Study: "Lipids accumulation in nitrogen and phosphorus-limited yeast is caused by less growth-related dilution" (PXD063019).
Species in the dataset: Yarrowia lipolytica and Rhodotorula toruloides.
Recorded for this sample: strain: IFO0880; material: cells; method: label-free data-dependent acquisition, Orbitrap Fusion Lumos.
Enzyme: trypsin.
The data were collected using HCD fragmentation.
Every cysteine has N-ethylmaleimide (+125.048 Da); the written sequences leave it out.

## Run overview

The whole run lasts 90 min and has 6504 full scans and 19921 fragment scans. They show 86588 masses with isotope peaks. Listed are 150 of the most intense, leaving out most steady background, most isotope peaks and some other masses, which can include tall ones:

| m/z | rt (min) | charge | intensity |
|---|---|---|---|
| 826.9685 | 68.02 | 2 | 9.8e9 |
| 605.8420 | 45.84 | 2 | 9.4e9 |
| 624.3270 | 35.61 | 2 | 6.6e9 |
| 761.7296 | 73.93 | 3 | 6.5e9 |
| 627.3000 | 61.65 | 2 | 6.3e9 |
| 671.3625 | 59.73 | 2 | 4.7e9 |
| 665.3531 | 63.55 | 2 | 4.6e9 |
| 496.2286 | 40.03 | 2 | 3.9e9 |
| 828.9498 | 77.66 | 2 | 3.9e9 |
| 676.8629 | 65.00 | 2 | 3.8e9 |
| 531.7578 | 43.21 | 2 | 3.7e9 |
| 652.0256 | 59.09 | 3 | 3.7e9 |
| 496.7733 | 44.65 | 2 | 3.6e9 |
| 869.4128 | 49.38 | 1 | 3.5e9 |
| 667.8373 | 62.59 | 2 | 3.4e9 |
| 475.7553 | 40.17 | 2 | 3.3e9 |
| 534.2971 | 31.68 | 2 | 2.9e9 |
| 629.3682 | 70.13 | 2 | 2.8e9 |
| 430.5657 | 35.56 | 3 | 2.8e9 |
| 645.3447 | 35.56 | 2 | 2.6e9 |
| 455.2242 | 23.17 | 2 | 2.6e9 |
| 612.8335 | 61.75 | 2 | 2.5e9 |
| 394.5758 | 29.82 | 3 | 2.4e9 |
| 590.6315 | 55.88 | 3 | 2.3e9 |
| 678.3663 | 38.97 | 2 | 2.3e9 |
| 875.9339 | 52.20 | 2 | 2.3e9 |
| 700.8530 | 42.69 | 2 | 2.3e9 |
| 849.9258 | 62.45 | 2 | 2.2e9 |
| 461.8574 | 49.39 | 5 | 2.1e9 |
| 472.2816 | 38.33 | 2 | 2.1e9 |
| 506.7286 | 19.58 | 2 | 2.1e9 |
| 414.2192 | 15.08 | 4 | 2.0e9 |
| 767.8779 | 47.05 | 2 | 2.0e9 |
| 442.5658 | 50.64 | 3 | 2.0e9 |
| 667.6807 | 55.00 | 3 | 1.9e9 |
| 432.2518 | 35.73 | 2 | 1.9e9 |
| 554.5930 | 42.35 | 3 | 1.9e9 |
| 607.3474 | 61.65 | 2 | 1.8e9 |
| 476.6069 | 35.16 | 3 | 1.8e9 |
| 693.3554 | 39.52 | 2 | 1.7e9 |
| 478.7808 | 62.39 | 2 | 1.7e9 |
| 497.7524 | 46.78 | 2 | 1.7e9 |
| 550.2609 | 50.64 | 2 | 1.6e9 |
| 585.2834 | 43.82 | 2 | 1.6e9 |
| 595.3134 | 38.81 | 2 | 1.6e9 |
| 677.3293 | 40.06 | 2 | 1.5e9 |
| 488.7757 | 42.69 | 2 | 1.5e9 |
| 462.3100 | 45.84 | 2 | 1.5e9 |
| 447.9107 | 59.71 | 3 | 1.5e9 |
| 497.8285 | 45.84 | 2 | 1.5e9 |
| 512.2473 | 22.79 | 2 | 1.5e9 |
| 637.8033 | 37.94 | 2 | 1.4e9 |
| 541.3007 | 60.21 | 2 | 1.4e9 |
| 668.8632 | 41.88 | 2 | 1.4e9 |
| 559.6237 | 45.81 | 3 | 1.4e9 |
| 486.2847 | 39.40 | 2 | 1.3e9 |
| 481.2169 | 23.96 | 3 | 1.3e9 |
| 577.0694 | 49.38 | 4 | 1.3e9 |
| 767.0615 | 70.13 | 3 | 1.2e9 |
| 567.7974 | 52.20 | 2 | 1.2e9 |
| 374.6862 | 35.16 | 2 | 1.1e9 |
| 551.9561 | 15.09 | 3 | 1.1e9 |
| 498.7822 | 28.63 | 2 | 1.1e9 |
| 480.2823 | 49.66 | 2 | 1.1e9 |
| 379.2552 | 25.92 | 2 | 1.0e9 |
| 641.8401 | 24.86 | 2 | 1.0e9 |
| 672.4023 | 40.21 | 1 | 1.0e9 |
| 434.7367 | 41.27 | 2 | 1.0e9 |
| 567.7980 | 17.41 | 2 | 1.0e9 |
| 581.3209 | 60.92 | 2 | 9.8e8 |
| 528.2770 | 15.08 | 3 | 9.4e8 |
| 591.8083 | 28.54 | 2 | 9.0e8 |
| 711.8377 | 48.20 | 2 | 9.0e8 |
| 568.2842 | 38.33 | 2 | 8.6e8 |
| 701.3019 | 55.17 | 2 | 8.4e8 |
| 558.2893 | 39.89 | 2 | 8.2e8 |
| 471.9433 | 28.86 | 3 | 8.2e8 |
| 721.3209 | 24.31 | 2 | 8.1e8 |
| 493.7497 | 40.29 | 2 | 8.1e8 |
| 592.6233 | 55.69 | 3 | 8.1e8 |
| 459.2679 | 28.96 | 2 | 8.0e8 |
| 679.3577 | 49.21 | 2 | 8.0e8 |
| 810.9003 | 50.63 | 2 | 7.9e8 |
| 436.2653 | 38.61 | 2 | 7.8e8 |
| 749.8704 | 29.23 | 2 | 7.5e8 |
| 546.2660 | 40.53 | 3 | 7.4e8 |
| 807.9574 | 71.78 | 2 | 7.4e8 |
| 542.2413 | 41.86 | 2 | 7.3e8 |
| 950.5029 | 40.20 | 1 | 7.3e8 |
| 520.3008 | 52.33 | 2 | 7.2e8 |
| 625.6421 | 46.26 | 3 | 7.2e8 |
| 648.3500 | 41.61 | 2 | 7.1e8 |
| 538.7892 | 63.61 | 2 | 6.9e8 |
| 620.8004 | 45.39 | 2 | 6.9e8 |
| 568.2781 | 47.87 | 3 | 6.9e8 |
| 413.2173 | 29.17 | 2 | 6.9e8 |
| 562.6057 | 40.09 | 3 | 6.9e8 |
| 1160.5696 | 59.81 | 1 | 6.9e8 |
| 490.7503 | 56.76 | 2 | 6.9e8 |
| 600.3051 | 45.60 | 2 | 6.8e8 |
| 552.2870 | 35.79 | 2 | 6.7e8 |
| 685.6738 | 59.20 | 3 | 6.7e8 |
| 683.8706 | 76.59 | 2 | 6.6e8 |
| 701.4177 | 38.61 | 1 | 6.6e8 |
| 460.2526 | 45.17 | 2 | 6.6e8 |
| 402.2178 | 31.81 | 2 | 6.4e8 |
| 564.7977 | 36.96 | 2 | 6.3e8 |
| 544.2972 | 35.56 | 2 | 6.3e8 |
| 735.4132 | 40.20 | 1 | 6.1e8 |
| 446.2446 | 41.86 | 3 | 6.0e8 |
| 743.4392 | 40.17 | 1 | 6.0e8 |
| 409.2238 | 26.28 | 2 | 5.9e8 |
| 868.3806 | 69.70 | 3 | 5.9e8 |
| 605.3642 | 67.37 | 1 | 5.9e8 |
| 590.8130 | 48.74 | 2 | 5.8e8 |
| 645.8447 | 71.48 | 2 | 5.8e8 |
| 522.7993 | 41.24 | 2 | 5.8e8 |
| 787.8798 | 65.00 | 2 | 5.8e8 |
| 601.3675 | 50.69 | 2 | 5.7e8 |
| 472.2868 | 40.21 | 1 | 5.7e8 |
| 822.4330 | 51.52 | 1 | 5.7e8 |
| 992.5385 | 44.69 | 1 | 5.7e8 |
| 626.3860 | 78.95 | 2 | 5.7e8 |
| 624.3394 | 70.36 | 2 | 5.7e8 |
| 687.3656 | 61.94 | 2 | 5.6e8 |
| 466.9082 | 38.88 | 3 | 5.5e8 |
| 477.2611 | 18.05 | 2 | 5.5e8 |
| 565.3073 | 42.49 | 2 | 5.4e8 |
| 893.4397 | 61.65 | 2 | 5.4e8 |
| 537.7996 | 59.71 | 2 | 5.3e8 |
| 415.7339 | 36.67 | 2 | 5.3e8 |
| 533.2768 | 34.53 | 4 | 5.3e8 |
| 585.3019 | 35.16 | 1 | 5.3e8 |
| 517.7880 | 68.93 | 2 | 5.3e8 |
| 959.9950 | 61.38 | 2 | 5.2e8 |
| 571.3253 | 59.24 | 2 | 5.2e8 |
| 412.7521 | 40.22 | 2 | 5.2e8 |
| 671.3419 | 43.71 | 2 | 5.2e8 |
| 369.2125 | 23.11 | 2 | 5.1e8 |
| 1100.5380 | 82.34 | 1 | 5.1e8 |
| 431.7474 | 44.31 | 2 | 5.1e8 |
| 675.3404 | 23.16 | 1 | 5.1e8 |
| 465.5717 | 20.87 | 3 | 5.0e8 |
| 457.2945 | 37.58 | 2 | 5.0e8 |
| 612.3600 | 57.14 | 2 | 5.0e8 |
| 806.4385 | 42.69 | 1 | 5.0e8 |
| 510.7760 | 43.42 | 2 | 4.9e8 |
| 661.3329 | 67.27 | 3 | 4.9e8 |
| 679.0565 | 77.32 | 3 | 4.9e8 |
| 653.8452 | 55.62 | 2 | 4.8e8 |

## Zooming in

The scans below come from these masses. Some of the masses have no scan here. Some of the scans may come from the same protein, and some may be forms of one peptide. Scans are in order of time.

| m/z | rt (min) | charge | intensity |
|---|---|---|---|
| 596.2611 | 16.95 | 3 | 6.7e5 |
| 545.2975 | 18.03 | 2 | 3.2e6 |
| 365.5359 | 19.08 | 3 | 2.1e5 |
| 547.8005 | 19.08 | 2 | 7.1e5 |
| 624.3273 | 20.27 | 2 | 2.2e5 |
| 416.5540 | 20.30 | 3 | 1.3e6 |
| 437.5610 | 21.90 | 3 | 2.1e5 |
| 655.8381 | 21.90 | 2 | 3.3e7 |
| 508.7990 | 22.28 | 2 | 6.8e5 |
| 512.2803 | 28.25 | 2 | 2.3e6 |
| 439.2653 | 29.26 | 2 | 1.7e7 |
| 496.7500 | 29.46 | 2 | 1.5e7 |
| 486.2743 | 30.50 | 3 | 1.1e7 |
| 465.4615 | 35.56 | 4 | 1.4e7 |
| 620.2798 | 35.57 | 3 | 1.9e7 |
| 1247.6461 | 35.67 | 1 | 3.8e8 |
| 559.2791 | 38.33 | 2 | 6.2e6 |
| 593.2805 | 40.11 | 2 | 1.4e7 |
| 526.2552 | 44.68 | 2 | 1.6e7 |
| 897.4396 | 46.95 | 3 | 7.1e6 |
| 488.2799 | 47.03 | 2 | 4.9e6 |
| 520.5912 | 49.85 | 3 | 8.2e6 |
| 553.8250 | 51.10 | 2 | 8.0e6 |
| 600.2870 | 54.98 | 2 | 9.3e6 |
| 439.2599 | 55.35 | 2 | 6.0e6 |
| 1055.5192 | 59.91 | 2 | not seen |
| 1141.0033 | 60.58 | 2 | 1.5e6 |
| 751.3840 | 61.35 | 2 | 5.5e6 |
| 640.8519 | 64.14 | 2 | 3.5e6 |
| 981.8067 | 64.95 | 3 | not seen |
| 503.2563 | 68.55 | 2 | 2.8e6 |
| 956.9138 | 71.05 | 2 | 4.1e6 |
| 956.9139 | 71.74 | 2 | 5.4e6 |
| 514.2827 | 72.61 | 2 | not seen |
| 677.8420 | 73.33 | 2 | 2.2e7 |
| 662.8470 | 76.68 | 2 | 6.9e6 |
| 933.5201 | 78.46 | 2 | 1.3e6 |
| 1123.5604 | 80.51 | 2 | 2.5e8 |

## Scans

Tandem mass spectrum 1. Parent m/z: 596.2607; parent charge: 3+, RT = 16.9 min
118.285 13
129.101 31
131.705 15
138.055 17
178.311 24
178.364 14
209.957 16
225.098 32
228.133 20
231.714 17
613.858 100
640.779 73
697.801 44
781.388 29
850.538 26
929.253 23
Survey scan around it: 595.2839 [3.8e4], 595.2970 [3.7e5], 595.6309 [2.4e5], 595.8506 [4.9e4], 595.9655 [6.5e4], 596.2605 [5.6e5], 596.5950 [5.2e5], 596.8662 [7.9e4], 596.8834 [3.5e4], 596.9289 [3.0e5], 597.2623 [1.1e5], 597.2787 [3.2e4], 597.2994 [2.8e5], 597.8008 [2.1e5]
Fragment ions: none
Suggested sequence: unknown

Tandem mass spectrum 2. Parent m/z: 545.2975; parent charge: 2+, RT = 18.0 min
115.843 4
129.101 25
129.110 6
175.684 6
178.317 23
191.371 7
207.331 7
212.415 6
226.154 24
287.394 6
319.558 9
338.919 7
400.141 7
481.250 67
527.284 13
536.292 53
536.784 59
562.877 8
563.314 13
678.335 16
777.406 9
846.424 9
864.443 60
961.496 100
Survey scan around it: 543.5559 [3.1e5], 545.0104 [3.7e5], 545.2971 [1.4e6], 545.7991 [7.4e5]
Fragment ions: 563.314 [y_5]; 678.335 [y_6]; 777.406 [y_7]; 864.443 [y_8]; 961.496 [y_9]; 481.250 [y_9++]; 226.154 [b_2]; 527.284 [b_5]; 846.424 [y_8-H2O]; 536.292 [prec-H2O++]; 536.784 [prec-NH3++]
Suggested sequence: KPSVDTVTSR
Estimated confidence: 0.99

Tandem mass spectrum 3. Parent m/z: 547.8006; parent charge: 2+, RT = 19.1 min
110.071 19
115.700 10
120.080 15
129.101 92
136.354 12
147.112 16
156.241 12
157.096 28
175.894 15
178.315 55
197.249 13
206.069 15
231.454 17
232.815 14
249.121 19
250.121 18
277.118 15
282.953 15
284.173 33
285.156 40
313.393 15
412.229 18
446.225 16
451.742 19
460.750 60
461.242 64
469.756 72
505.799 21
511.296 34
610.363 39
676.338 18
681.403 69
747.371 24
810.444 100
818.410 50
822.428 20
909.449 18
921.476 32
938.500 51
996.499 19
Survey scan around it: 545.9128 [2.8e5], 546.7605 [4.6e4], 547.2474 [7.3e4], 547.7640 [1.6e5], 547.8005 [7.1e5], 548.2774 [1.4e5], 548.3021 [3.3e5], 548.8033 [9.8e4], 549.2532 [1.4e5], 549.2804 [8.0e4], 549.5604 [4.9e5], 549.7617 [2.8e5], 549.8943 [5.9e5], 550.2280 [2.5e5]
Fragment ions: 147.112 [y_1]; 284.173 [y_2]; 412.229 [y_3]; 511.296 [y_4]; 610.363 [y_5]; 681.403 [y_6]; 810.444 [y_7]; 938.500 [y_8]; 469.756 [y_8++]; 157.096 [b_2]; 285.156 [b_3]; 921.476 [y_8-NH3]; 460.750 [y_8-H2O++]; 461.242 [y_8-NH3++]; 129.101 [a_2]; 110.071 [immonium H]
Suggested sequence: GVQEAVVQHK
Estimated confidence: 0.99

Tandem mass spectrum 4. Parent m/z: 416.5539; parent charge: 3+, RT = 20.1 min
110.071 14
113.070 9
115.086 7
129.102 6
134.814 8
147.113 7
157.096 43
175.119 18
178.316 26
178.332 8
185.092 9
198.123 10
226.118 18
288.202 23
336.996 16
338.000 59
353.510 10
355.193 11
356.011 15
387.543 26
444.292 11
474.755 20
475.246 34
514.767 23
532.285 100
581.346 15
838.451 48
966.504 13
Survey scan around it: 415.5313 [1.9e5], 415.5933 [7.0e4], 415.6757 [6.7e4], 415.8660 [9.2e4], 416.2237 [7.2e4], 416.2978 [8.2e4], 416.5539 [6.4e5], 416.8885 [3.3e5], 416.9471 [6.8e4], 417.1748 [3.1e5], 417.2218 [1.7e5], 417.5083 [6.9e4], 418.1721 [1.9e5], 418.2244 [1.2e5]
Fragment ions: 175.119 [y_1]; 288.202 [y_2]; 444.292 [y_4]; 581.346 [y_5]; 838.451 [y_8]; 966.504 [y_9]; 532.285 [y_10++]; 355.193 [y_10+++]; 387.543 [y_11+++]; 185.092 [b_2]; 474.755 [y_9-H2O++]; 475.246 [y_9-NH3++]; 157.096 [a_2]; 198.123 [int. PQ-CO]; 226.118 [int. PQ]; 110.071 [immonium H]
Suggested sequence: SPPQGAEHGVIR
Estimated confidence: 0.98

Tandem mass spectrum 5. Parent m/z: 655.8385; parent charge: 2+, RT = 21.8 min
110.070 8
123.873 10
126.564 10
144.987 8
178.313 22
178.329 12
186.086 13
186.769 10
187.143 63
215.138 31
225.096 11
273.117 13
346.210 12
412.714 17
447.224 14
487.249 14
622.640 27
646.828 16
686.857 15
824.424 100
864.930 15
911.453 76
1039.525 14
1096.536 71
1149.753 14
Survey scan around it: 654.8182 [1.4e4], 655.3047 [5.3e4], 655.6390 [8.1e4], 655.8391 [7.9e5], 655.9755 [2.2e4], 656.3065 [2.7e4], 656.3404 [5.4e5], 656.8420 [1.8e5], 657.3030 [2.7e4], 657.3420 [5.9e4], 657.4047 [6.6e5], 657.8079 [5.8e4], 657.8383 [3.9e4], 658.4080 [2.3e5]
Fragment ions: 824.424 [y_8]; 412.714 [y_8++]; 911.453 [y_9]; 1096.536 [y_11]; 215.138 [b_2]; 487.249 [b_5]; 447.224 [y_9-H2O++]; 187.143 [a_2]; 646.828 [prec-H2O++]; 186.086 [int. GQ]; 273.117 [int. GQS]
Suggested sequence: TLGQSPNASPNPK
Estimated confidence: 0.90

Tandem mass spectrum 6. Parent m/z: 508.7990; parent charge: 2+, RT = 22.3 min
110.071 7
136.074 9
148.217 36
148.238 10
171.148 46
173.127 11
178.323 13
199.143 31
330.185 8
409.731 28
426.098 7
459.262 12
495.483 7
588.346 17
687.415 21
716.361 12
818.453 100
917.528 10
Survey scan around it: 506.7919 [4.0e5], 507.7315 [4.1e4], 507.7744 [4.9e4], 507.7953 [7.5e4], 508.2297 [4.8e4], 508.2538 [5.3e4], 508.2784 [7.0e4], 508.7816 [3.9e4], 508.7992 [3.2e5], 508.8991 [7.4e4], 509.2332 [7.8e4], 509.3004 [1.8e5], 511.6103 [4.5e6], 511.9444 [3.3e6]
Fragment ions: 588.346 [y_5]; 687.415 [y_6]; 818.453 [y_7]; 409.731 [y_7++]; 917.528 [y_8]; 459.262 [y_8++]; 199.143 [b_2]; 330.185 [b_3]; 171.148 [a_2]
Suggested sequence: VVMVSRPTK
Estimated confidence: 0.90

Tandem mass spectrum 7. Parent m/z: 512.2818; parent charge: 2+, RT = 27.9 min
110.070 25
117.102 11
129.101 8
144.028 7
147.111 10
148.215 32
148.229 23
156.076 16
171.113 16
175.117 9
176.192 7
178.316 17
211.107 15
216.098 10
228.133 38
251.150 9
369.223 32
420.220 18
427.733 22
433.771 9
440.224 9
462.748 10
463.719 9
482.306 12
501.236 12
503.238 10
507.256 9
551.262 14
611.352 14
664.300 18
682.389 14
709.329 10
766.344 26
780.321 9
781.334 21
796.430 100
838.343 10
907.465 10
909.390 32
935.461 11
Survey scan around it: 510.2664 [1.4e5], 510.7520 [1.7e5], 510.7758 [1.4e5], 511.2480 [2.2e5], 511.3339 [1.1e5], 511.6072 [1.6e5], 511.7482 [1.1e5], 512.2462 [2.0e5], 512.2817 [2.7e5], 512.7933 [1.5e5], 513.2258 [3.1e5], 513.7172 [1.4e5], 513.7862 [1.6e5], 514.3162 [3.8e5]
Fragment ions: 175.117 [y_1]; 369.223 [y_3]; 482.306 [y_4]; 611.352 [y_5]; 682.389 [y_6]; 796.430 [y_7]; 462.748 [y_8++]; 228.133 [b_2]; 907.465 [y_8-NH3]; 211.107 [b_2-NH3]
Suggested sequence: VQNAELPPR
Estimated confidence: 0.99

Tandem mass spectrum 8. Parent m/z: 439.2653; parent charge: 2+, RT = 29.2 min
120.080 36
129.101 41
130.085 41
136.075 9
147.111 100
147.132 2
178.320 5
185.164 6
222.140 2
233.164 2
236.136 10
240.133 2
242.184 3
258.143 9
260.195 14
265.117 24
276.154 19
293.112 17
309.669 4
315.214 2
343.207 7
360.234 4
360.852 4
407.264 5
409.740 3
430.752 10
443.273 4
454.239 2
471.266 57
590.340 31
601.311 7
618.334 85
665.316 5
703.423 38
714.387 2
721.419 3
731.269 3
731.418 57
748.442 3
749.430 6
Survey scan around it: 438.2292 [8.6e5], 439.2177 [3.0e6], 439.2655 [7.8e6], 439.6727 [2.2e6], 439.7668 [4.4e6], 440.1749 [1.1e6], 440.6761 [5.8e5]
Fragment ions: 147.111 [y_1]; 260.195 [y_2]; 407.264 [y_3]; 721.419 [y_6]; 343.207 [b_3]; 471.266 [b_4]; 236.136 [b_4++]; 618.334 [b_5]; 309.669 [b_5++]; 731.418 [b_6]; 129.101 [y_1-H2O]; 130.085 [y_1-NH3]; 242.184 [y_2-H2O]; 454.239 [b_4-NH3]; 601.311 [b_5-NH3]; 714.387 [b_6-NH3]; 315.214 [a_3]; 443.273 [a_4]; 590.340 [a_5]; 703.423 [a_6]; 430.752 [prec-NH3++]; 120.080 [immonium F]
Suggested sequence: RSVQFLK
Estimated confidence: 0.70
Lower-ranked matches: something else (0.30)

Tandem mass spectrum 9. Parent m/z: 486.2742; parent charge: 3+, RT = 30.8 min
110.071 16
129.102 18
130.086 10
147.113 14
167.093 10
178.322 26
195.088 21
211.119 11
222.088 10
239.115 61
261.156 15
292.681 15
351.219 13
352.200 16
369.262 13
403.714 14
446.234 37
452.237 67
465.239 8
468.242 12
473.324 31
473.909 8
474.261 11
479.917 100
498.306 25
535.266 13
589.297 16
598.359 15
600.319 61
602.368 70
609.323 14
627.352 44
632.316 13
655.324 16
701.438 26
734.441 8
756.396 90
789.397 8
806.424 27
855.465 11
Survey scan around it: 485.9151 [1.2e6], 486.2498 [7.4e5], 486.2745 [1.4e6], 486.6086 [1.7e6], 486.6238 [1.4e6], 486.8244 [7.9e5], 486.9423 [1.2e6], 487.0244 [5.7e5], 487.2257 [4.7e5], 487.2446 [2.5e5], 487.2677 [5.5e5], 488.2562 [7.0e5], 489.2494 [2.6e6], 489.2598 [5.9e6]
Fragment ions: 147.113 [y_1]; 473.324 [y_4]; 602.368 [y_5]; 701.438 [y_6]; 351.219 [y_6++]; 369.262 [b_3]; 498.306 [b_4]; 627.352 [b_5]; 756.396 [b_6]; 855.465 [b_7]; 129.102 [y_1-H2O]; 130.086 [y_1-NH3]; 292.681 [y_5-H2O++]
Suggested sequence: RVIEEEVEAVRK
Estimated confidence: 0.99

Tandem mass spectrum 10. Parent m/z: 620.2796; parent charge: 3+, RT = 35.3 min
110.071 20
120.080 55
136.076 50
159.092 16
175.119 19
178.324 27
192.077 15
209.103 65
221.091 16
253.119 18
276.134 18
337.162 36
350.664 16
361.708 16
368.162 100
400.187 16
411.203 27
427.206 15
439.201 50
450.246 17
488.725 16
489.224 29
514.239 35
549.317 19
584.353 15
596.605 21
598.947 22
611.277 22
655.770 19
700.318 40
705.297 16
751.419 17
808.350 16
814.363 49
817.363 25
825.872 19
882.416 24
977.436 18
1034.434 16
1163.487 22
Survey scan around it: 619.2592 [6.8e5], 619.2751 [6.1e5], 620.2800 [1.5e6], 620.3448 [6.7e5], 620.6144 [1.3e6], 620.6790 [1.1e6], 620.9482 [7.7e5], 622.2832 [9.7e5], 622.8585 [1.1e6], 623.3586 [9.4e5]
Fragment ions: 175.119 [y_1]; 427.206 [y_3]; 514.239 [y_4]; 700.318 [y_5]; 350.664 [y_5++]; 814.363 [y_6]; 977.436 [y_7]; 489.224 [y_7++]; 1034.434 [y_8]; 1163.487 [y_9]; 655.770 [y_10++]; 705.297 [y_11++]; 825.872 [y_13++]; 596.605 [y_14+++]; 209.103 [b_2]; 337.162 [b_3]; 450.246 [b_4]; 549.317 [b_5]; 882.416 [b_8]; 817.363 [y_13-NH3++]; 598.947 [prec-CH4SO+++]; 221.091 [int. GY]; 110.071 [immonium H]; 136.076 [immonium Y]; 159.092 [immonium W]
Suggested sequence: AHQLVM[Oxidation]EGYNWSHDR
Estimated confidence: 0.99

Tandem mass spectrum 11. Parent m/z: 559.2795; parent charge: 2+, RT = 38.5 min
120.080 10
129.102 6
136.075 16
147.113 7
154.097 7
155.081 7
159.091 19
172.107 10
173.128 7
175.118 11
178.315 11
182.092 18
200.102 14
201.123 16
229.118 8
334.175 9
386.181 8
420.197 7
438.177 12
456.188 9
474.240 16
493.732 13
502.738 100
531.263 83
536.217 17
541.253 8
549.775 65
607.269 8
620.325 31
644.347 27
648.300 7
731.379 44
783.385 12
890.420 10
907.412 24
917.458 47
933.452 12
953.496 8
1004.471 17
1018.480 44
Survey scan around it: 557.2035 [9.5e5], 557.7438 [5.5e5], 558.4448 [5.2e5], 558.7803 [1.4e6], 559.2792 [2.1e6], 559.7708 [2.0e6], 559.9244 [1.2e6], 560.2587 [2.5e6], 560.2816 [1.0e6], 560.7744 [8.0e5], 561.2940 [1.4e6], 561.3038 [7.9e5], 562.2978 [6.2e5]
Fragment ions: 175.118 [y_1]; 474.240 [y_6]; 531.263 [y_7]; 644.347 [y_8]; 731.379 [y_9]; 917.458 [y_10]; 200.102 [b_2]; 386.181 [b_3]; 182.092 [b_2-H2O]; 456.188 [b_4-NH3]; 172.107 [a_2]; 549.775 [prec-H2O++]; 173.128 [int. SL-CO]; 201.123 [int. SL]; 159.091 [immonium W]
Suggested sequence: QAWSLGGGGGAR via the M+1 peak
Estimated confidence: 0.99

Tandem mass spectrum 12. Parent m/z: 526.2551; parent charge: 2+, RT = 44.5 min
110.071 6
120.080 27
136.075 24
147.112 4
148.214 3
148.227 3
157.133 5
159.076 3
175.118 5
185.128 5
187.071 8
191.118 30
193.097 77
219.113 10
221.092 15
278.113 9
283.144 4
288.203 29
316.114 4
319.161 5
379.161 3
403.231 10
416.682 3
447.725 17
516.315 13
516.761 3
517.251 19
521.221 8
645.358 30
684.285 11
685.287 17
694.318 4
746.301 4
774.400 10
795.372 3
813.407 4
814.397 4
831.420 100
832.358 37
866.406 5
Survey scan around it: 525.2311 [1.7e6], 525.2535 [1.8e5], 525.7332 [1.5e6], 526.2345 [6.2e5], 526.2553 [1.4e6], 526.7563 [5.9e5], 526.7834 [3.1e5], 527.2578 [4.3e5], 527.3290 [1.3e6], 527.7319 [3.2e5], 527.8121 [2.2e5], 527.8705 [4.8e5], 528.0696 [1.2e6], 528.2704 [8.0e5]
Fragment ions: 175.118 [y_1]; 288.203 [y_2]; 403.231 [y_3]; 516.315 [y_4]; 645.358 [y_5]; 774.400 [y_6]; 831.420 [y_7]; 221.092 [b_2]; 278.113 [b_3]; 813.407 [y_7-H2O]; 814.397 [y_7-NH3]; 746.301 [b_7-H2O]; 193.097 [a_2]; 517.251 [prec-H2O++]; 159.076 [int. GE-CO]; 187.071 [int. GE]; 316.114 [int. GEE]; 136.075 [immonium Y]
Suggested sequence: GYGEEIDLR
Estimated confidence: 0.99

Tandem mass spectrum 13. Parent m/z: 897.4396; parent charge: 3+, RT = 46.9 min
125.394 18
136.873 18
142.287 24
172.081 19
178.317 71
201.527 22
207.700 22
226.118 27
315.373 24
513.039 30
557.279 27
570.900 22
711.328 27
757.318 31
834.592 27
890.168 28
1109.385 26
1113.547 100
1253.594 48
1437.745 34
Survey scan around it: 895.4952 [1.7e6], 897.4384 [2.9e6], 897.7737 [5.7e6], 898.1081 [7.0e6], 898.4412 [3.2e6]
Fragment ions: 1113.547 [y_10]; 557.279 [y_10++]; 1437.745 [y_13]; 757.318 [b_6]; 1253.594 [b_11]
Suggested sequence: SEFHQQPATQVPQVPQAQPQAMSR
Estimated confidence: 0.60
Lower-ranked matches: something else (0.40)

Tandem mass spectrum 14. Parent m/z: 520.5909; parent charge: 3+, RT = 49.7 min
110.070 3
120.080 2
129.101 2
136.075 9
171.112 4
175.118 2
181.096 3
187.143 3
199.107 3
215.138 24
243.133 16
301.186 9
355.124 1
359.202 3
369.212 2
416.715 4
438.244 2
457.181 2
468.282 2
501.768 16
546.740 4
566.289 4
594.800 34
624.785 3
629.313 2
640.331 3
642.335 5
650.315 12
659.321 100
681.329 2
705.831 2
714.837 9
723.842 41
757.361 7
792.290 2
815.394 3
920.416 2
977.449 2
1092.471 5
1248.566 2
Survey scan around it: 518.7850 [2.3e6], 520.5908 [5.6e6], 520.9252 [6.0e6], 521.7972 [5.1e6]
Fragment ions: 175.118 [y_1]; 359.202 [y_3]; 416.715 [y_6++]; 501.768 [y_8++]; 566.289 [y_9++]; 594.800 [y_10++]; 659.321 [y_11++]; 723.842 [y_12++]; 243.133 [b_2]; 629.313 [y_5-NH3]; 815.394 [y_6-NH3]; 650.315 [y_11-H2O++]; 714.837 [y_12-H2O++]; 215.138 [a_2]; 171.112 [int. GL]
Suggested sequence: LEEGEGLWMRPSR
Estimated confidence: 0.99

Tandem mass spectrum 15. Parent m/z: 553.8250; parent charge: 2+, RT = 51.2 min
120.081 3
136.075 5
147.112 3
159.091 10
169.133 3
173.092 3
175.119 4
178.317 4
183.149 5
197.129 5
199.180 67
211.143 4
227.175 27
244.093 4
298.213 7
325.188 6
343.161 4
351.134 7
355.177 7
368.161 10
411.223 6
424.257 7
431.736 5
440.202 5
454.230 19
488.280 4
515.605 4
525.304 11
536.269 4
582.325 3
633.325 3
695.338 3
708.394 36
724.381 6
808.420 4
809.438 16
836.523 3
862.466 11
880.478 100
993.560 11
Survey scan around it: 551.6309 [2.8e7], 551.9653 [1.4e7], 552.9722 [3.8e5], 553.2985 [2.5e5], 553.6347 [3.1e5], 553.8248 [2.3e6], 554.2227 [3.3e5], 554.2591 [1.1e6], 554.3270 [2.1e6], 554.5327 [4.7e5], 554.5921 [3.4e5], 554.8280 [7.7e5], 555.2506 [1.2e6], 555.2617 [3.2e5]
Fragment ions: 147.112 [y_1]; 411.223 [y_3]; 708.394 [y_6]; 809.438 [y_7]; 880.478 [y_8]; 993.560 [y_9]; 227.175 [b_2]; 298.213 [b_3]; 862.466 [y_8-H2O]; 431.736 [y_8-H2O++]; 488.280 [y_9-H2O++]; 199.180 [a_2]; 173.092 [int. AT]; 136.075 [immonium Y]
Suggested sequence: IIATPSLYTK
Estimated confidence: 0.95

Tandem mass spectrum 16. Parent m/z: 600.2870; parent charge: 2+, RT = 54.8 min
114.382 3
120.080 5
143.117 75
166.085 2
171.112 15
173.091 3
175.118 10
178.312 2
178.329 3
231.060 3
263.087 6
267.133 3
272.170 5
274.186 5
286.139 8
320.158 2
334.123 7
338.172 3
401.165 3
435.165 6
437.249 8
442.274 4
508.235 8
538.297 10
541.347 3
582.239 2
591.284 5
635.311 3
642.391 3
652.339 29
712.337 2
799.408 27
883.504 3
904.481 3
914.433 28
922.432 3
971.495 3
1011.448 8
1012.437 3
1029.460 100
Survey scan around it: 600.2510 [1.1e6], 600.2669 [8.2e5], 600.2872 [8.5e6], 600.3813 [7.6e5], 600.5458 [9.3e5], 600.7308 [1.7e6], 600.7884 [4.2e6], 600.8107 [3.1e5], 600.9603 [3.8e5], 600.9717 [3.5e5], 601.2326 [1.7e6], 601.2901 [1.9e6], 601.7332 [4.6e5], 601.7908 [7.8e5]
Fragment ions: 175.118 [y_1]; 274.186 [y_2]; 437.249 [y_3]; 538.297 [y_4]; 652.339 [y_5]; 799.408 [y_6]; 914.433 [y_7]; 1029.460 [y_8]; 171.112 [b_2]; 286.139 [b_3]; 401.165 [b_4]; 635.311 [y_5-NH3]; 1011.448 [y_8-H2O]; 1012.437 [y_8-NH3]; 143.117 [a_2]; 591.284 [prec-H2O++]; 231.060 [int. DD]; 120.080 [immonium F]
Suggested sequence: GIDDFNTYVR
Estimated confidence: 0.99

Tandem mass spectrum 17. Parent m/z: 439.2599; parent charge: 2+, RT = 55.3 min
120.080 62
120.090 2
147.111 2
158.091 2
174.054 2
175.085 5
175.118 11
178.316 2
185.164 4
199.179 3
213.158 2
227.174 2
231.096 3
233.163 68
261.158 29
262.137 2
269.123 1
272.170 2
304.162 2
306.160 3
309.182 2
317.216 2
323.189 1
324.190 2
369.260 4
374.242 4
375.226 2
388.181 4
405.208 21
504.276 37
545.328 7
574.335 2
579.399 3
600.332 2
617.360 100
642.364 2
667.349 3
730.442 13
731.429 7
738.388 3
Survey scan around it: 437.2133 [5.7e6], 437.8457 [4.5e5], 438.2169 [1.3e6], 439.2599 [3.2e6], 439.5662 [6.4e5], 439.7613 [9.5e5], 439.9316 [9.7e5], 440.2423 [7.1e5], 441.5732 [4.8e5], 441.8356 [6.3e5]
Fragment ions: 175.118 [y_1]; 304.162 [y_2]; 405.208 [y_3]; 504.276 [y_4]; 617.360 [y_5]; 309.182 [y_5++]; 730.442 [y_6]; 261.158 [b_2]; 374.242 [b_3]; 158.091 [y_1-NH3]; 388.181 [y_3-NH3]; 600.332 [y_5-NH3]; 233.163 [a_2]; 185.164 [int. LV-CO]; 199.179 [int. LL-CO]; 213.158 [int. LV]; 227.174 [int. LL]; 231.096 [int. TE]; 120.080 [immonium F]
Suggested sequence: FLLVTER
Estimated confidence: 0.95

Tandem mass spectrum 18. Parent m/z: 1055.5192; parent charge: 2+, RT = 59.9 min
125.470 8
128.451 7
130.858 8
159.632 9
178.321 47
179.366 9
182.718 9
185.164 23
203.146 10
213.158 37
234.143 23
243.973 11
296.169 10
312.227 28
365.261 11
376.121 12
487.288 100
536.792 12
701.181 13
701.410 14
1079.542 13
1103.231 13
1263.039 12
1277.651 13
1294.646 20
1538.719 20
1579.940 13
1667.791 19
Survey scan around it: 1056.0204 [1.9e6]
Fragment ions: 234.143 [y_2]; 487.288 [y_5]; 701.410 [y_7]; 1294.646 [y_12]; 1538.719 [y_14]; 1667.791 [y_15]; 213.158 [b_2]; 312.227 [b_3]; 1277.651 [y_12-NH3]; 185.164 [a_2]
Suggested sequence: LVVMEDENTSYQTIGPVSK
Estimated confidence: 0.90

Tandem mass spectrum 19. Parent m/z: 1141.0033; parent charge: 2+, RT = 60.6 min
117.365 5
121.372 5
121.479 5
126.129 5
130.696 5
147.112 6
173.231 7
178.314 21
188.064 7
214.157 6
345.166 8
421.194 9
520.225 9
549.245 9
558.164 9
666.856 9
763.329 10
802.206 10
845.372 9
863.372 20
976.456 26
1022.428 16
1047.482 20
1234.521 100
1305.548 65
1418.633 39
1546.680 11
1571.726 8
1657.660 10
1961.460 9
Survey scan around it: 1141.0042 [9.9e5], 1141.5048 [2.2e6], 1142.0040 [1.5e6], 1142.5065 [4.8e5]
Fragment ions: 421.194 [y_3]; 549.245 [y_4]; 763.329 [y_6]; 1022.428 [y_8]; 1234.521 [y_10]; 1305.548 [y_11]; 1418.633 [y_12]; 1546.680 [y_13]; 520.225 [b_5]; 863.372 [b_8]; 976.456 [b_9]; 1047.482 [b_10]; 845.372 [b_8-H2O]
Suggested sequence: PMGYASQQIAPDMQDVQMDR
Estimated confidence: 0.90

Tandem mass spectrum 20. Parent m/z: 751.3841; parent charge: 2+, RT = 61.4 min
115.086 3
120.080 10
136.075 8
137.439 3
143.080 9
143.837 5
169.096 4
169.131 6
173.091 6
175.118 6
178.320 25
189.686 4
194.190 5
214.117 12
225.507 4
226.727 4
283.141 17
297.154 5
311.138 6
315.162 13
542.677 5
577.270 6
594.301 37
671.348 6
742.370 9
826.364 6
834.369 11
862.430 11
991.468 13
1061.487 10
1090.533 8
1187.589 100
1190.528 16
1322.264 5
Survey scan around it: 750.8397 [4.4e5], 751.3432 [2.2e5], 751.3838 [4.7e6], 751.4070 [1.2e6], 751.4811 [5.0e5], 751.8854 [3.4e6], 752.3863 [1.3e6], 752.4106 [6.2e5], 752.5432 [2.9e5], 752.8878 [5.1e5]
Fragment ions: 175.118 [y_1]; 577.270 [y_4]; 862.430 [y_7]; 991.468 [y_8]; 1090.533 [y_9]; 1187.589 [y_10]; 594.301 [y_10++]; 143.080 [b_2]; 214.117 [b_3]; 315.162 [b_4]; 671.348 [y_12-H2O++]; 297.154 [b_4-H2O]; 115.086 [a_2]; 742.370 [prec-H2O++]; 173.091 [int. AT]
Suggested sequence: AAATPVETALWTDR
Estimated confidence: 0.99

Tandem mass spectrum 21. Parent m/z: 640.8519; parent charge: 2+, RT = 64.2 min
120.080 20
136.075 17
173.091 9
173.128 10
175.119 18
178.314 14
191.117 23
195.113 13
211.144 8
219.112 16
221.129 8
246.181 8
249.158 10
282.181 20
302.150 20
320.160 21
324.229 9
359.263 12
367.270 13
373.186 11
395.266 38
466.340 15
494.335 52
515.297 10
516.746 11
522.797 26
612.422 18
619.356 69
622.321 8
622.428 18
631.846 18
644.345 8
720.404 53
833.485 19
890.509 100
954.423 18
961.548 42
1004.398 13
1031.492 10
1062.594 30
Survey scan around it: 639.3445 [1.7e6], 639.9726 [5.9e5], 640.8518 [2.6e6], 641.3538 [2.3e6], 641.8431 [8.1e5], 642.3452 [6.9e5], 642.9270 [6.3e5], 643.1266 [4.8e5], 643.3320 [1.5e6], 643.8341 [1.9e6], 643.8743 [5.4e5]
Fragment ions: 175.119 [y_1]; 619.356 [y_5]; 720.404 [y_6]; 833.485 [y_7]; 890.509 [y_8]; 961.548 [y_9]; 1062.594 [y_10]; 219.112 [b_2]; 320.160 [b_3]; 522.797 [y_10-H2O++]; 302.150 [b_3-H2O]; 373.186 [b_4-H2O]; 644.345 [b_7-H2O]; 191.117 [a_2]; 631.846 [prec-H2O++]; 173.091 [int. TA]; 120.080 [immonium F]; 136.075 [immonium Y]
Suggested sequence: AFTAGLTPAYLR
Estimated confidence: 0.99

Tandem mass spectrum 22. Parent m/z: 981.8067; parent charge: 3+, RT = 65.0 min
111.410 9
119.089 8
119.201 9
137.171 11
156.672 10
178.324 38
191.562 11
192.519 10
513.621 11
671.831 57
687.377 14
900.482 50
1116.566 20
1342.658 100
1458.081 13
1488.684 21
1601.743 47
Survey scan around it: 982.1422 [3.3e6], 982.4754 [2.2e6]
Fragment ions: 687.377 [y_6]; 900.482 [y_9]; 1116.566 [y_11]; 1342.658 [y_13]; 671.831 [y_13++]; 1488.684 [b_15]; 1601.743 [b_16]
Suggested sequence: GVVSTEYHPAGTASMLPESEGGVVDNALR
Estimated confidence: 0.60
Lower-ranked matches: something else (0.40)

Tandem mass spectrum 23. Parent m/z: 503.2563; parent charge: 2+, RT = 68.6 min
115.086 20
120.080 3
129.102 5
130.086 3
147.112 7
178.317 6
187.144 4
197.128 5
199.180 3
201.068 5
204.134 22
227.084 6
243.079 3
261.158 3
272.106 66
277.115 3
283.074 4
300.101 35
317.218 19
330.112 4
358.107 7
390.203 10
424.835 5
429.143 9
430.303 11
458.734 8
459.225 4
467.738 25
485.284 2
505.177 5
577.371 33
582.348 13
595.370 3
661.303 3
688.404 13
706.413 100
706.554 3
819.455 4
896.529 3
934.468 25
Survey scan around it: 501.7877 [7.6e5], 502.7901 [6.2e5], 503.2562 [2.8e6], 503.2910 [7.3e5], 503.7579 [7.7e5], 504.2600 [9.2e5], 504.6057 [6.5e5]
Fragment ions: 147.112 [y_1]; 204.134 [y_2]; 317.218 [y_3]; 430.303 [y_4]; 577.371 [y_5]; 706.413 [y_6]; 934.468 [y_7]; 467.738 [y_7++]; 300.101 [b_2]; 429.143 [b_3]; 129.102 [y_1-H2O]; 130.086 [y_1-NH3]; 688.404 [y_6-H2O]; 458.734 [y_7-H2O++]; 459.225 [y_7-NH3++]; 272.106 [a_2]; 261.158 [int. FL]; 277.115 [int. EF]; 330.112 [int. CE-CO]; 358.107 [int. CE]; 390.203 [int. EFL]; 505.177 [int. CEF]; 120.080 [immonium F]
Suggested sequence: ACEFLLGK
Estimated confidence: 0.99

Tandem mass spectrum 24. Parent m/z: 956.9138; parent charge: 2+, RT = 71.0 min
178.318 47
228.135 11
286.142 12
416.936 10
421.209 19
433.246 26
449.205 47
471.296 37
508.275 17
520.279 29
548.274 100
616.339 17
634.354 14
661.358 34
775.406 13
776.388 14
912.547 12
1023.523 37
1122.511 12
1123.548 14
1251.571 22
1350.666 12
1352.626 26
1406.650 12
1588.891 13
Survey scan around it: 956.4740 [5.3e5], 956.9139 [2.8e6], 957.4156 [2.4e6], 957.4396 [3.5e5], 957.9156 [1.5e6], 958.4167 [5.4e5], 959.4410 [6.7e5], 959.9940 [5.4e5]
Fragment ions: 471.296 [y_4]; 634.354 [y_5]; 1023.523 [y_8]; 1251.571 [y_9]; 1352.626 [y_10]
Suggested sequence: FGCQTCPYEYPLNK
Estimated confidence: 0.90

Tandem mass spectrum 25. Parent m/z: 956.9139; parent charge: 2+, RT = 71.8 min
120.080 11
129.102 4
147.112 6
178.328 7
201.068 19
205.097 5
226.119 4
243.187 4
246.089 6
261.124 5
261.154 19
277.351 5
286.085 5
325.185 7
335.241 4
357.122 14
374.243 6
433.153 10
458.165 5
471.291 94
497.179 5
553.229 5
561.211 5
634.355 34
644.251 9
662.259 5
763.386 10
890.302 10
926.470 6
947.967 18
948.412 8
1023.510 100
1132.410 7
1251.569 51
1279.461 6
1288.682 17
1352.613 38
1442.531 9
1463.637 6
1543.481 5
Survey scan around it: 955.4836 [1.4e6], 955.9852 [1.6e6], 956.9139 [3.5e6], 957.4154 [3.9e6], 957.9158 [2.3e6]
The same precursor as scan 24. Shared peaks include that scan's y_4, y_5, y_8, y_9 and y_10.
Fragment ions: 147.112 [y_1]; 261.154 [y_2]; 374.243 [y_3]; 471.291 [y_4]; 634.355 [y_5]; 926.470 [y_7]; 1023.510 [y_8]; 1251.569 [y_9]; 1352.613 [y_10]; 205.097 [b_2]; 433.153 [b_3]; 561.211 [b_4]; 662.259 [b_5]; 1279.461 [b_9]; 1442.531 [b_10]; 129.102 [y_1-H2O]; 1463.637 [y_11-NH3]; 644.251 [b_5-H2O]; 1132.410 [b_8-H2O]; 261.124 [int. PY]; 286.085 [int. GC]; 325.185 [int. PLN]; 357.122 [int. CQ]; 458.165 [int. CQT]; 553.229 [int. PYEY]; 120.080 [immonium F]
Suggested sequence: FGCQTCPYEYPLNK
Estimated confidence: 0.99

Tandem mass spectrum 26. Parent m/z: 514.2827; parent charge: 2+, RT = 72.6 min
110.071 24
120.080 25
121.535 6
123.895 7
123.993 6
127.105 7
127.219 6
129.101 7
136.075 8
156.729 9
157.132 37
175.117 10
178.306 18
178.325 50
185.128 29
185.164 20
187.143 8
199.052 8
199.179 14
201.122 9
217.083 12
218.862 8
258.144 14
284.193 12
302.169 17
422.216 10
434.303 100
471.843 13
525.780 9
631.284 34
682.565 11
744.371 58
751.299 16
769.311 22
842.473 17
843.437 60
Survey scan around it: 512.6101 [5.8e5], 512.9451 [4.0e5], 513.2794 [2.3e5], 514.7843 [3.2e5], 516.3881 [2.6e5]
Fragment ions: 175.117 [y_1]; 631.284 [y_4]; 744.371 [y_5]; 843.437 [y_6]; 422.216 [y_6++]; 185.128 [b_2]; 284.193 [b_3]; 157.132 [a_2]
Suggested sequence: ALVIDCLR
Estimated confidence: 0.90

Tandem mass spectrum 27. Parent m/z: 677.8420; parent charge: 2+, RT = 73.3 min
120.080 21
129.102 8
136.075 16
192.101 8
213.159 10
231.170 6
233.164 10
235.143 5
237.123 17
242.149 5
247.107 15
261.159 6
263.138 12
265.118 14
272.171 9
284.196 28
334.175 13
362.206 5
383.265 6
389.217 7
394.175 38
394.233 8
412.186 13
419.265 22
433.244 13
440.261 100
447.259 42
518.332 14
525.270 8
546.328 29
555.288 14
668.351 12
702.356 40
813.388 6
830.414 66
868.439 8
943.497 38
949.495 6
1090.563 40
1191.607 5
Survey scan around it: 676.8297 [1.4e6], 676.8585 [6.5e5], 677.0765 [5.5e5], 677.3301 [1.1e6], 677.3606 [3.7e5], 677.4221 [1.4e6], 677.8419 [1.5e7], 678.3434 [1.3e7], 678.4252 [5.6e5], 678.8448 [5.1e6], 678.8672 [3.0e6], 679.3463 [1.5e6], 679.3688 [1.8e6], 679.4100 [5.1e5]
Fragment ions: 272.171 [y_2]; 440.261 [y_4]; 555.288 [y_5]; 702.356 [y_6]; 830.414 [y_7]; 943.497 [y_8]; 1090.563 [y_9]; 1191.607 [y_10]; 265.118 [b_2]; 412.186 [b_3]; 525.270 [b_4]; 813.388 [y_7-NH3]; 247.107 [b_2-H2O]; 394.175 [b_3-H2O]; 237.123 [a_2]; 233.164 [int. FL-CO]; 242.149 [int. LQ]; 261.159 [int. FL]; 362.206 [int. TFL]; 389.217 [int. FLQ]; 120.080 [immonium F]; 136.075 [immonium Y]
Suggested sequence: YTFLQFDPAPR
Estimated confidence: 0.99

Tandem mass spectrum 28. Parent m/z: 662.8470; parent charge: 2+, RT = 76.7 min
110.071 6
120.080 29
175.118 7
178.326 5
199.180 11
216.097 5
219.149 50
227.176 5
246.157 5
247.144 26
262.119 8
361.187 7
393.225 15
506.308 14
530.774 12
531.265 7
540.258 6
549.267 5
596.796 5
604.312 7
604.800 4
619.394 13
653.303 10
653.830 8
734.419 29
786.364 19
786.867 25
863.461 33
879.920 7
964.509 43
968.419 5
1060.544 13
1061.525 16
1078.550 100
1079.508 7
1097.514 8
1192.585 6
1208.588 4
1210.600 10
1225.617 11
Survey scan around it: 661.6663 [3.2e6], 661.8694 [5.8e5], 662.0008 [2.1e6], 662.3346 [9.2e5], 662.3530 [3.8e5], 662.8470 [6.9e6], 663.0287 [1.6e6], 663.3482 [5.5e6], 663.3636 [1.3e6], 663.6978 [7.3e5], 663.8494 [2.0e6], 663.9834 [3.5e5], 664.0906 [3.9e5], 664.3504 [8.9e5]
Fragment ions: 175.118 [y_1]; 246.157 [y_2]; 393.225 [y_3]; 506.308 [y_4]; 619.394 [y_5]; 734.419 [y_6]; 863.461 [y_7]; 964.509 [y_8]; 1078.550 [y_9]; 1225.617 [y_10]; 247.144 [b_2]; 361.187 [b_3]; 1060.544 [y_9-H2O]; 530.774 [y_9-H2O++]; 531.265 [y_9-NH3++]; 1208.588 [y_10-NH3]; 604.312 [y_10-H2O++]; 604.800 [y_10-NH3++]; 1061.525 [b_9-H2O]; 219.149 [a_2]; 199.180 [int. LL-CO]; 216.097 [int. NT]; 227.176 [int. LL]; 262.119 [int. FN]; 120.080 [immonium F]
Suggested sequence: VFNTEDLLFAR
Estimated confidence: 0.99

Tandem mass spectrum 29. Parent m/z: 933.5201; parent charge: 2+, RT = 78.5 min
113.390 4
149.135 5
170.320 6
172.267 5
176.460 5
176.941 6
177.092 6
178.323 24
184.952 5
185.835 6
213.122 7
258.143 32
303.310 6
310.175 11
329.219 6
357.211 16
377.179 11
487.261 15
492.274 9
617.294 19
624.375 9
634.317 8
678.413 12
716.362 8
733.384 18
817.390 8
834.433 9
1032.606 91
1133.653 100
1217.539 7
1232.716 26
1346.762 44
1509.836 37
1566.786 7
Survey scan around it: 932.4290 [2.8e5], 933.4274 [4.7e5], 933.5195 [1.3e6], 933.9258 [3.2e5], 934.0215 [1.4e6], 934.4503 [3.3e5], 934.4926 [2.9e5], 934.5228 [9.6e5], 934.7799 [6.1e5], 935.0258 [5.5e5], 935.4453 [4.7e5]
Fragment ions: 310.175 [y_2]; 678.413 [y_6]; 1032.606 [y_10]; 1133.653 [y_11]; 1232.716 [y_12]; 1346.762 [y_13]; 1509.836 [y_14]; 258.143 [b_3]; 357.211 [b_4]; 634.317 [b_6]; 733.384 [b_7]; 834.433 [b_8]; 617.294 [b_6-NH3]; 716.362 [b_7-NH3]; 329.219 [a_4]; 377.179 [int. VYN]
Suggested sequence: TGVVYNVTPSAVGVIVYK
Estimated confidence: 0.90

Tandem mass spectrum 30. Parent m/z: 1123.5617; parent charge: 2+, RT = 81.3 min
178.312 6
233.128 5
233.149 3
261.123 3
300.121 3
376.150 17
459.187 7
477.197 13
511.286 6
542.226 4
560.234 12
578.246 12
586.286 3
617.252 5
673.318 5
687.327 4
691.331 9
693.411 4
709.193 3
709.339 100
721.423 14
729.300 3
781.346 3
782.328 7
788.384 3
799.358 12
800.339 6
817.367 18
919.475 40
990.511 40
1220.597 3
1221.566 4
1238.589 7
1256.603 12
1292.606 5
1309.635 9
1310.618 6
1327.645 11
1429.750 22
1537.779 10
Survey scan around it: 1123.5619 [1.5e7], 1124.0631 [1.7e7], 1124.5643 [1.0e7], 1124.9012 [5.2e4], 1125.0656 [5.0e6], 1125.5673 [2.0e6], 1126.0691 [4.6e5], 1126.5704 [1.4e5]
Fragment ions: 233.149 [y_2]; 709.339 [y_6]; 919.475 [y_8]; 990.511 [y_9]; 1429.750 [y_13]; 817.367 [b_8]; 1256.603 [b_12]; 1327.645 [b_13]; 1537.779 [b_15]; 691.331 [y_6-H2O]; 729.300 [b_7-NH3]; 799.358 [b_8-H2O]; 800.339 [b_8-NH3]; 1238.589 [b_12-H2O]; 1309.635 [b_13-H2O]; 1310.618 [b_13-NH3]; 233.128 [int. PY-CO]; 261.123 [int. PY]; 376.150 [int. PYD]; 477.197 [int. PYDT]; 511.286 [int. PQTLA]; 578.246 [int. PYDTT]; 586.286 [int. PIPYD]
Suggested sequence: TVSTENNAPQTLAPIPYDTTI
Estimated confidence: 0.90

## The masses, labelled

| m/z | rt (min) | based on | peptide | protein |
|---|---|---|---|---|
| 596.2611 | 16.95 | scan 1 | unassigned | - |
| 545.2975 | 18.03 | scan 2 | KPSVDTVTSR | GAF domain-containing protein (A0A0K3CPQ5) |
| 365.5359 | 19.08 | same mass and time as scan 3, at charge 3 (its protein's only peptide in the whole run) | GVQEAVVQHK | MoaB/Mog domain-containing protein (A0A2T0AJB2) (rests on one peptide) |
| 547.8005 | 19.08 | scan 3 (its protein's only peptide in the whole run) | GVQEAVVQHK | MoaB/Mog domain-containing protein (A0A2T0AJB2) (rests on one peptide) |
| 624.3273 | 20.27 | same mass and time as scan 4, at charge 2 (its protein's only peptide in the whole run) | SPPQGAEHGVIR | Lon protease homolog (A0A0K3CLE1) (rests on one peptide) |
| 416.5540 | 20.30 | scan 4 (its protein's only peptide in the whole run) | SPPQGAEHGVIR | Lon protease homolog (A0A0K3CLE1) (rests on one peptide) |
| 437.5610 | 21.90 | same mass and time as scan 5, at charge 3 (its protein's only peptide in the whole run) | TLGQSPNASPNPK | DNA damage-inducible protein 1 (A0A0K3C6L5) (rests on one peptide) |
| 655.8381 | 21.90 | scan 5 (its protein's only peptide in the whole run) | TLGQSPNASPNPK | DNA damage-inducible protein 1 (A0A0K3C6L5) (rests on one peptide) |
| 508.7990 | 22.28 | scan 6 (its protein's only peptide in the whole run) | VVMVSRPTK | BY PROTMAP: gi|472584099|gb|EMS21705.1| WD repeat protein [Rhodosporidium toruloides NP11] gi|647394577|emb|CDR35808.1| RHTO0S01e07558g1_1 [Rhodosporidium toruloides] (A0A0K3CLM0) (rests on one peptide) |
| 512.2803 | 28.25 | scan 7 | VQNAELPPR | RHTO0S14e00804g1_1 (A0A061BJN1) |
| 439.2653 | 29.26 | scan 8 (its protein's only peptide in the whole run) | RSVQFLK (uncertain) | RuvB-like helicase 2 (A0A511K9I9), if the peptide is right (rests on one peptide) |
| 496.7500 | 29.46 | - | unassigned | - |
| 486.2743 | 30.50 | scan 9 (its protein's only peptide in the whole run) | RVIEEEVEAVRK | Uncharacterized protein (A0A2T0ADS7) (rests on one peptide) |
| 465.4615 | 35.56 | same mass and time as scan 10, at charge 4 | AHQLVM[Oxidation]EGYNWSHDR | Serine/threonine-protein phosphatase (A0A061AM61) |
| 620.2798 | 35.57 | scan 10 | AHQLVM[Oxidation]EGYNWSHDR | Serine/threonine-protein phosphatase (A0A061AM61) |
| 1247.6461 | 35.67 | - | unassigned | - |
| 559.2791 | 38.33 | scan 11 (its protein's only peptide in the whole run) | QAWSLGGGGGAR via the M+1 peak | BY PROTMAP: gi|342321675|gb|EGU13607.1| Proteophosphoglycan ppg4 [Rhodotorula glutinis ATCC 204091] (A0A0K3CGN1) (rests on one peptide) |
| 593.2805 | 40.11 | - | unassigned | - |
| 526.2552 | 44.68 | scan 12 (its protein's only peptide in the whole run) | GYGEEIDLR | Mitochondrial import inner membrane translocase subunit TIM54 (A0A0K3CEP4) (rests on one peptide) |
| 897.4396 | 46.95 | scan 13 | SEFHQQPATQVPQVPQAQPQAMSR (uncertain) | BY PROTMAP: gi|472580356|gb|EMS18166.1| peroxisomal biogenesis factor 5 [Rhodosporidium toruloides NP11] gi|647398419|emb|CDR42278.1| RHTO0S06e12222g1_1 [Rhodosporidium toruloides] (A0A0K3CGR8), if the peptide is right |
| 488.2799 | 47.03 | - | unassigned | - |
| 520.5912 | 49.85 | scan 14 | LEEGEGLWMRPSR | BY PROTMAP: gi|472580496|gb|EMS18292.1| metallo-beta-lactamase domain containing protein [Rhodosporidium toruloides NP11] gi|647402276|emb|CDR48558.1| RHTO0S18e02762g1_1 [Rhodosporidium toruloides] (A0A0K3CBY7) |
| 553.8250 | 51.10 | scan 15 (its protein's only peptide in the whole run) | IIATPSLYTK | BY PROTMAP: gi|342321243|gb|EGU13177.1| Septin [Rhodotorula glutinis ATCC 204091] (A0A0K3CKP7) (rests on one peptide) |
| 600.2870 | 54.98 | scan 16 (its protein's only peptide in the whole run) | GIDDFNTYVR | RHTO0S06e10814g1_1 (A0A061AXB2) (rests on one peptide) |
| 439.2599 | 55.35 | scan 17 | FLLVTER | U3 small nucleolar RNA-associated protein 25 (A0A0K3CEY5) |
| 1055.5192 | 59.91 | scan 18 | LVVMEDENTSYQTIGPVSK | Terpene cyclase/mutase family member (A0A061ALK5) |
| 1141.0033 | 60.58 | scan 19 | PMGYASQQIAPDMQDVQMDR | BY PROTMAP: gi|472580356|gb|EMS18166.1| peroxisomal biogenesis factor 5 [Rhodosporidium toruloides NP11] gi|647398419|emb|CDR42278.1| RHTO0S06e12222g1_1 [Rhodosporidium toruloides] (A0A0K3CGR8) |
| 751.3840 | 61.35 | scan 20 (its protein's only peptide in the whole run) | AAATPVETALWTDR | BY PROTMAP: gi|647395342|emb|CDR36677.1| RHTO0S02e05380g1_1 [Rhodosporidium toruloides] (A0A0K3CIY2) (rests on one peptide) |
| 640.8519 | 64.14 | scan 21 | AFTAGLTPAYLR | RHTO0S14e00804g1_1 (A0A061BJN1) |
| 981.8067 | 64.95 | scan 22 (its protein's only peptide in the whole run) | GVVSTEYHPAGTASMLPESEGGVVDNALR (uncertain) | GMC oxidoreductase (A0A511KAS5), if the peptide is right (rests on one peptide) |
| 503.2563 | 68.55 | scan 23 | ACEFLLGK | Terpene cyclase/mutase family member (A0A061ALK5) |
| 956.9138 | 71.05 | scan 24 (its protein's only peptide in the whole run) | FGCQTCPYEYPLNK | DNA-directed RNA polymerase subunit (A0A061BFK7) (rests on one peptide) |
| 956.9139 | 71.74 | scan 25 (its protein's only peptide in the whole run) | FGCQTCPYEYPLNK | DNA-directed RNA polymerase subunit (A0A061BFK7) (rests on one peptide) |
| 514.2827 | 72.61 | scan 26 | ALVIDCLR | BY PROTMAP: gi|472580496|gb|EMS18292.1| metallo-beta-lactamase domain containing protein [Rhodosporidium toruloides NP11] gi|647402276|emb|CDR48558.1| RHTO0S18e02762g1_1 [Rhodosporidium toruloides] (A0A0K3CBY7) |
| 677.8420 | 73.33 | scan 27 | YTFLQFDPAPR | Serine/threonine-protein phosphatase (A0A061AM61) |
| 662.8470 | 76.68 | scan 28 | VFNTEDLLFAR | GAF domain-containing protein (A0A0K3CPQ5) |
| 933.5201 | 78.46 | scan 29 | TGVVYNVTPSAVGVIVYK | RHTO0S19e02322g1_1 (A0A061BL35) |
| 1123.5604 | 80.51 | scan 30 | TVSTENNAPQTLAPIPYDTTI | RHTO0S19e02322g1_1 (A0A061BL35) |

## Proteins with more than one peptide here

- Scans 2 and 28: 2 peptides of GAF domain-containing protein (FGENESH: predicted gene_9.378, A0A0K3CPQ5). These scans cover residues 67-76 and 592-602 of its 615 residues.
- Scans 7 and 21: 2 peptides of RHTO0S14e00804g1_1 (RHTO0S_14e00804g, A0A061BJN1). These scans cover residues 236-244 and 264-275 of its 300 residues.
- Scans 10 and 27: 2 peptides of Serine/threonine-protein phosphatase (FGENESH: predicted gene_1.603, A0A061AM61). These scans cover residues 237-251 and 281-291 of its 306 residues.
- Scans 14 and 26: 2 peptides of BY PROTMAP: gi|472580496|gb|EMS18292.1| metallo-beta-lactamase domain containing protein [Rhodosporidium toruloides NP11] gi|647402276|emb|CDR48558.1| RHTO0S18e02762g1_1 [Rhodosporidium toruloides] (FGENESH: predicted gene_4.25, A0A0K3CBY7). These scans cover residues 259-266 and 364-376 of its 396 residues.
- Scans 18 and 23: 2 peptides of Terpene cyclase/mutase family member (RHTO0S_01e17128g, A0A061ALK5). These scans cover residues 343-361 and 632-639 of its 745 residues.
- Scans 29 and 30: 2 peptides of RHTO0S19e02322g1_1 (FGENESH: predicted gene_13.216, A0A061BL35). These scans cover residues 61-78 and 140-160 of its 160 residues.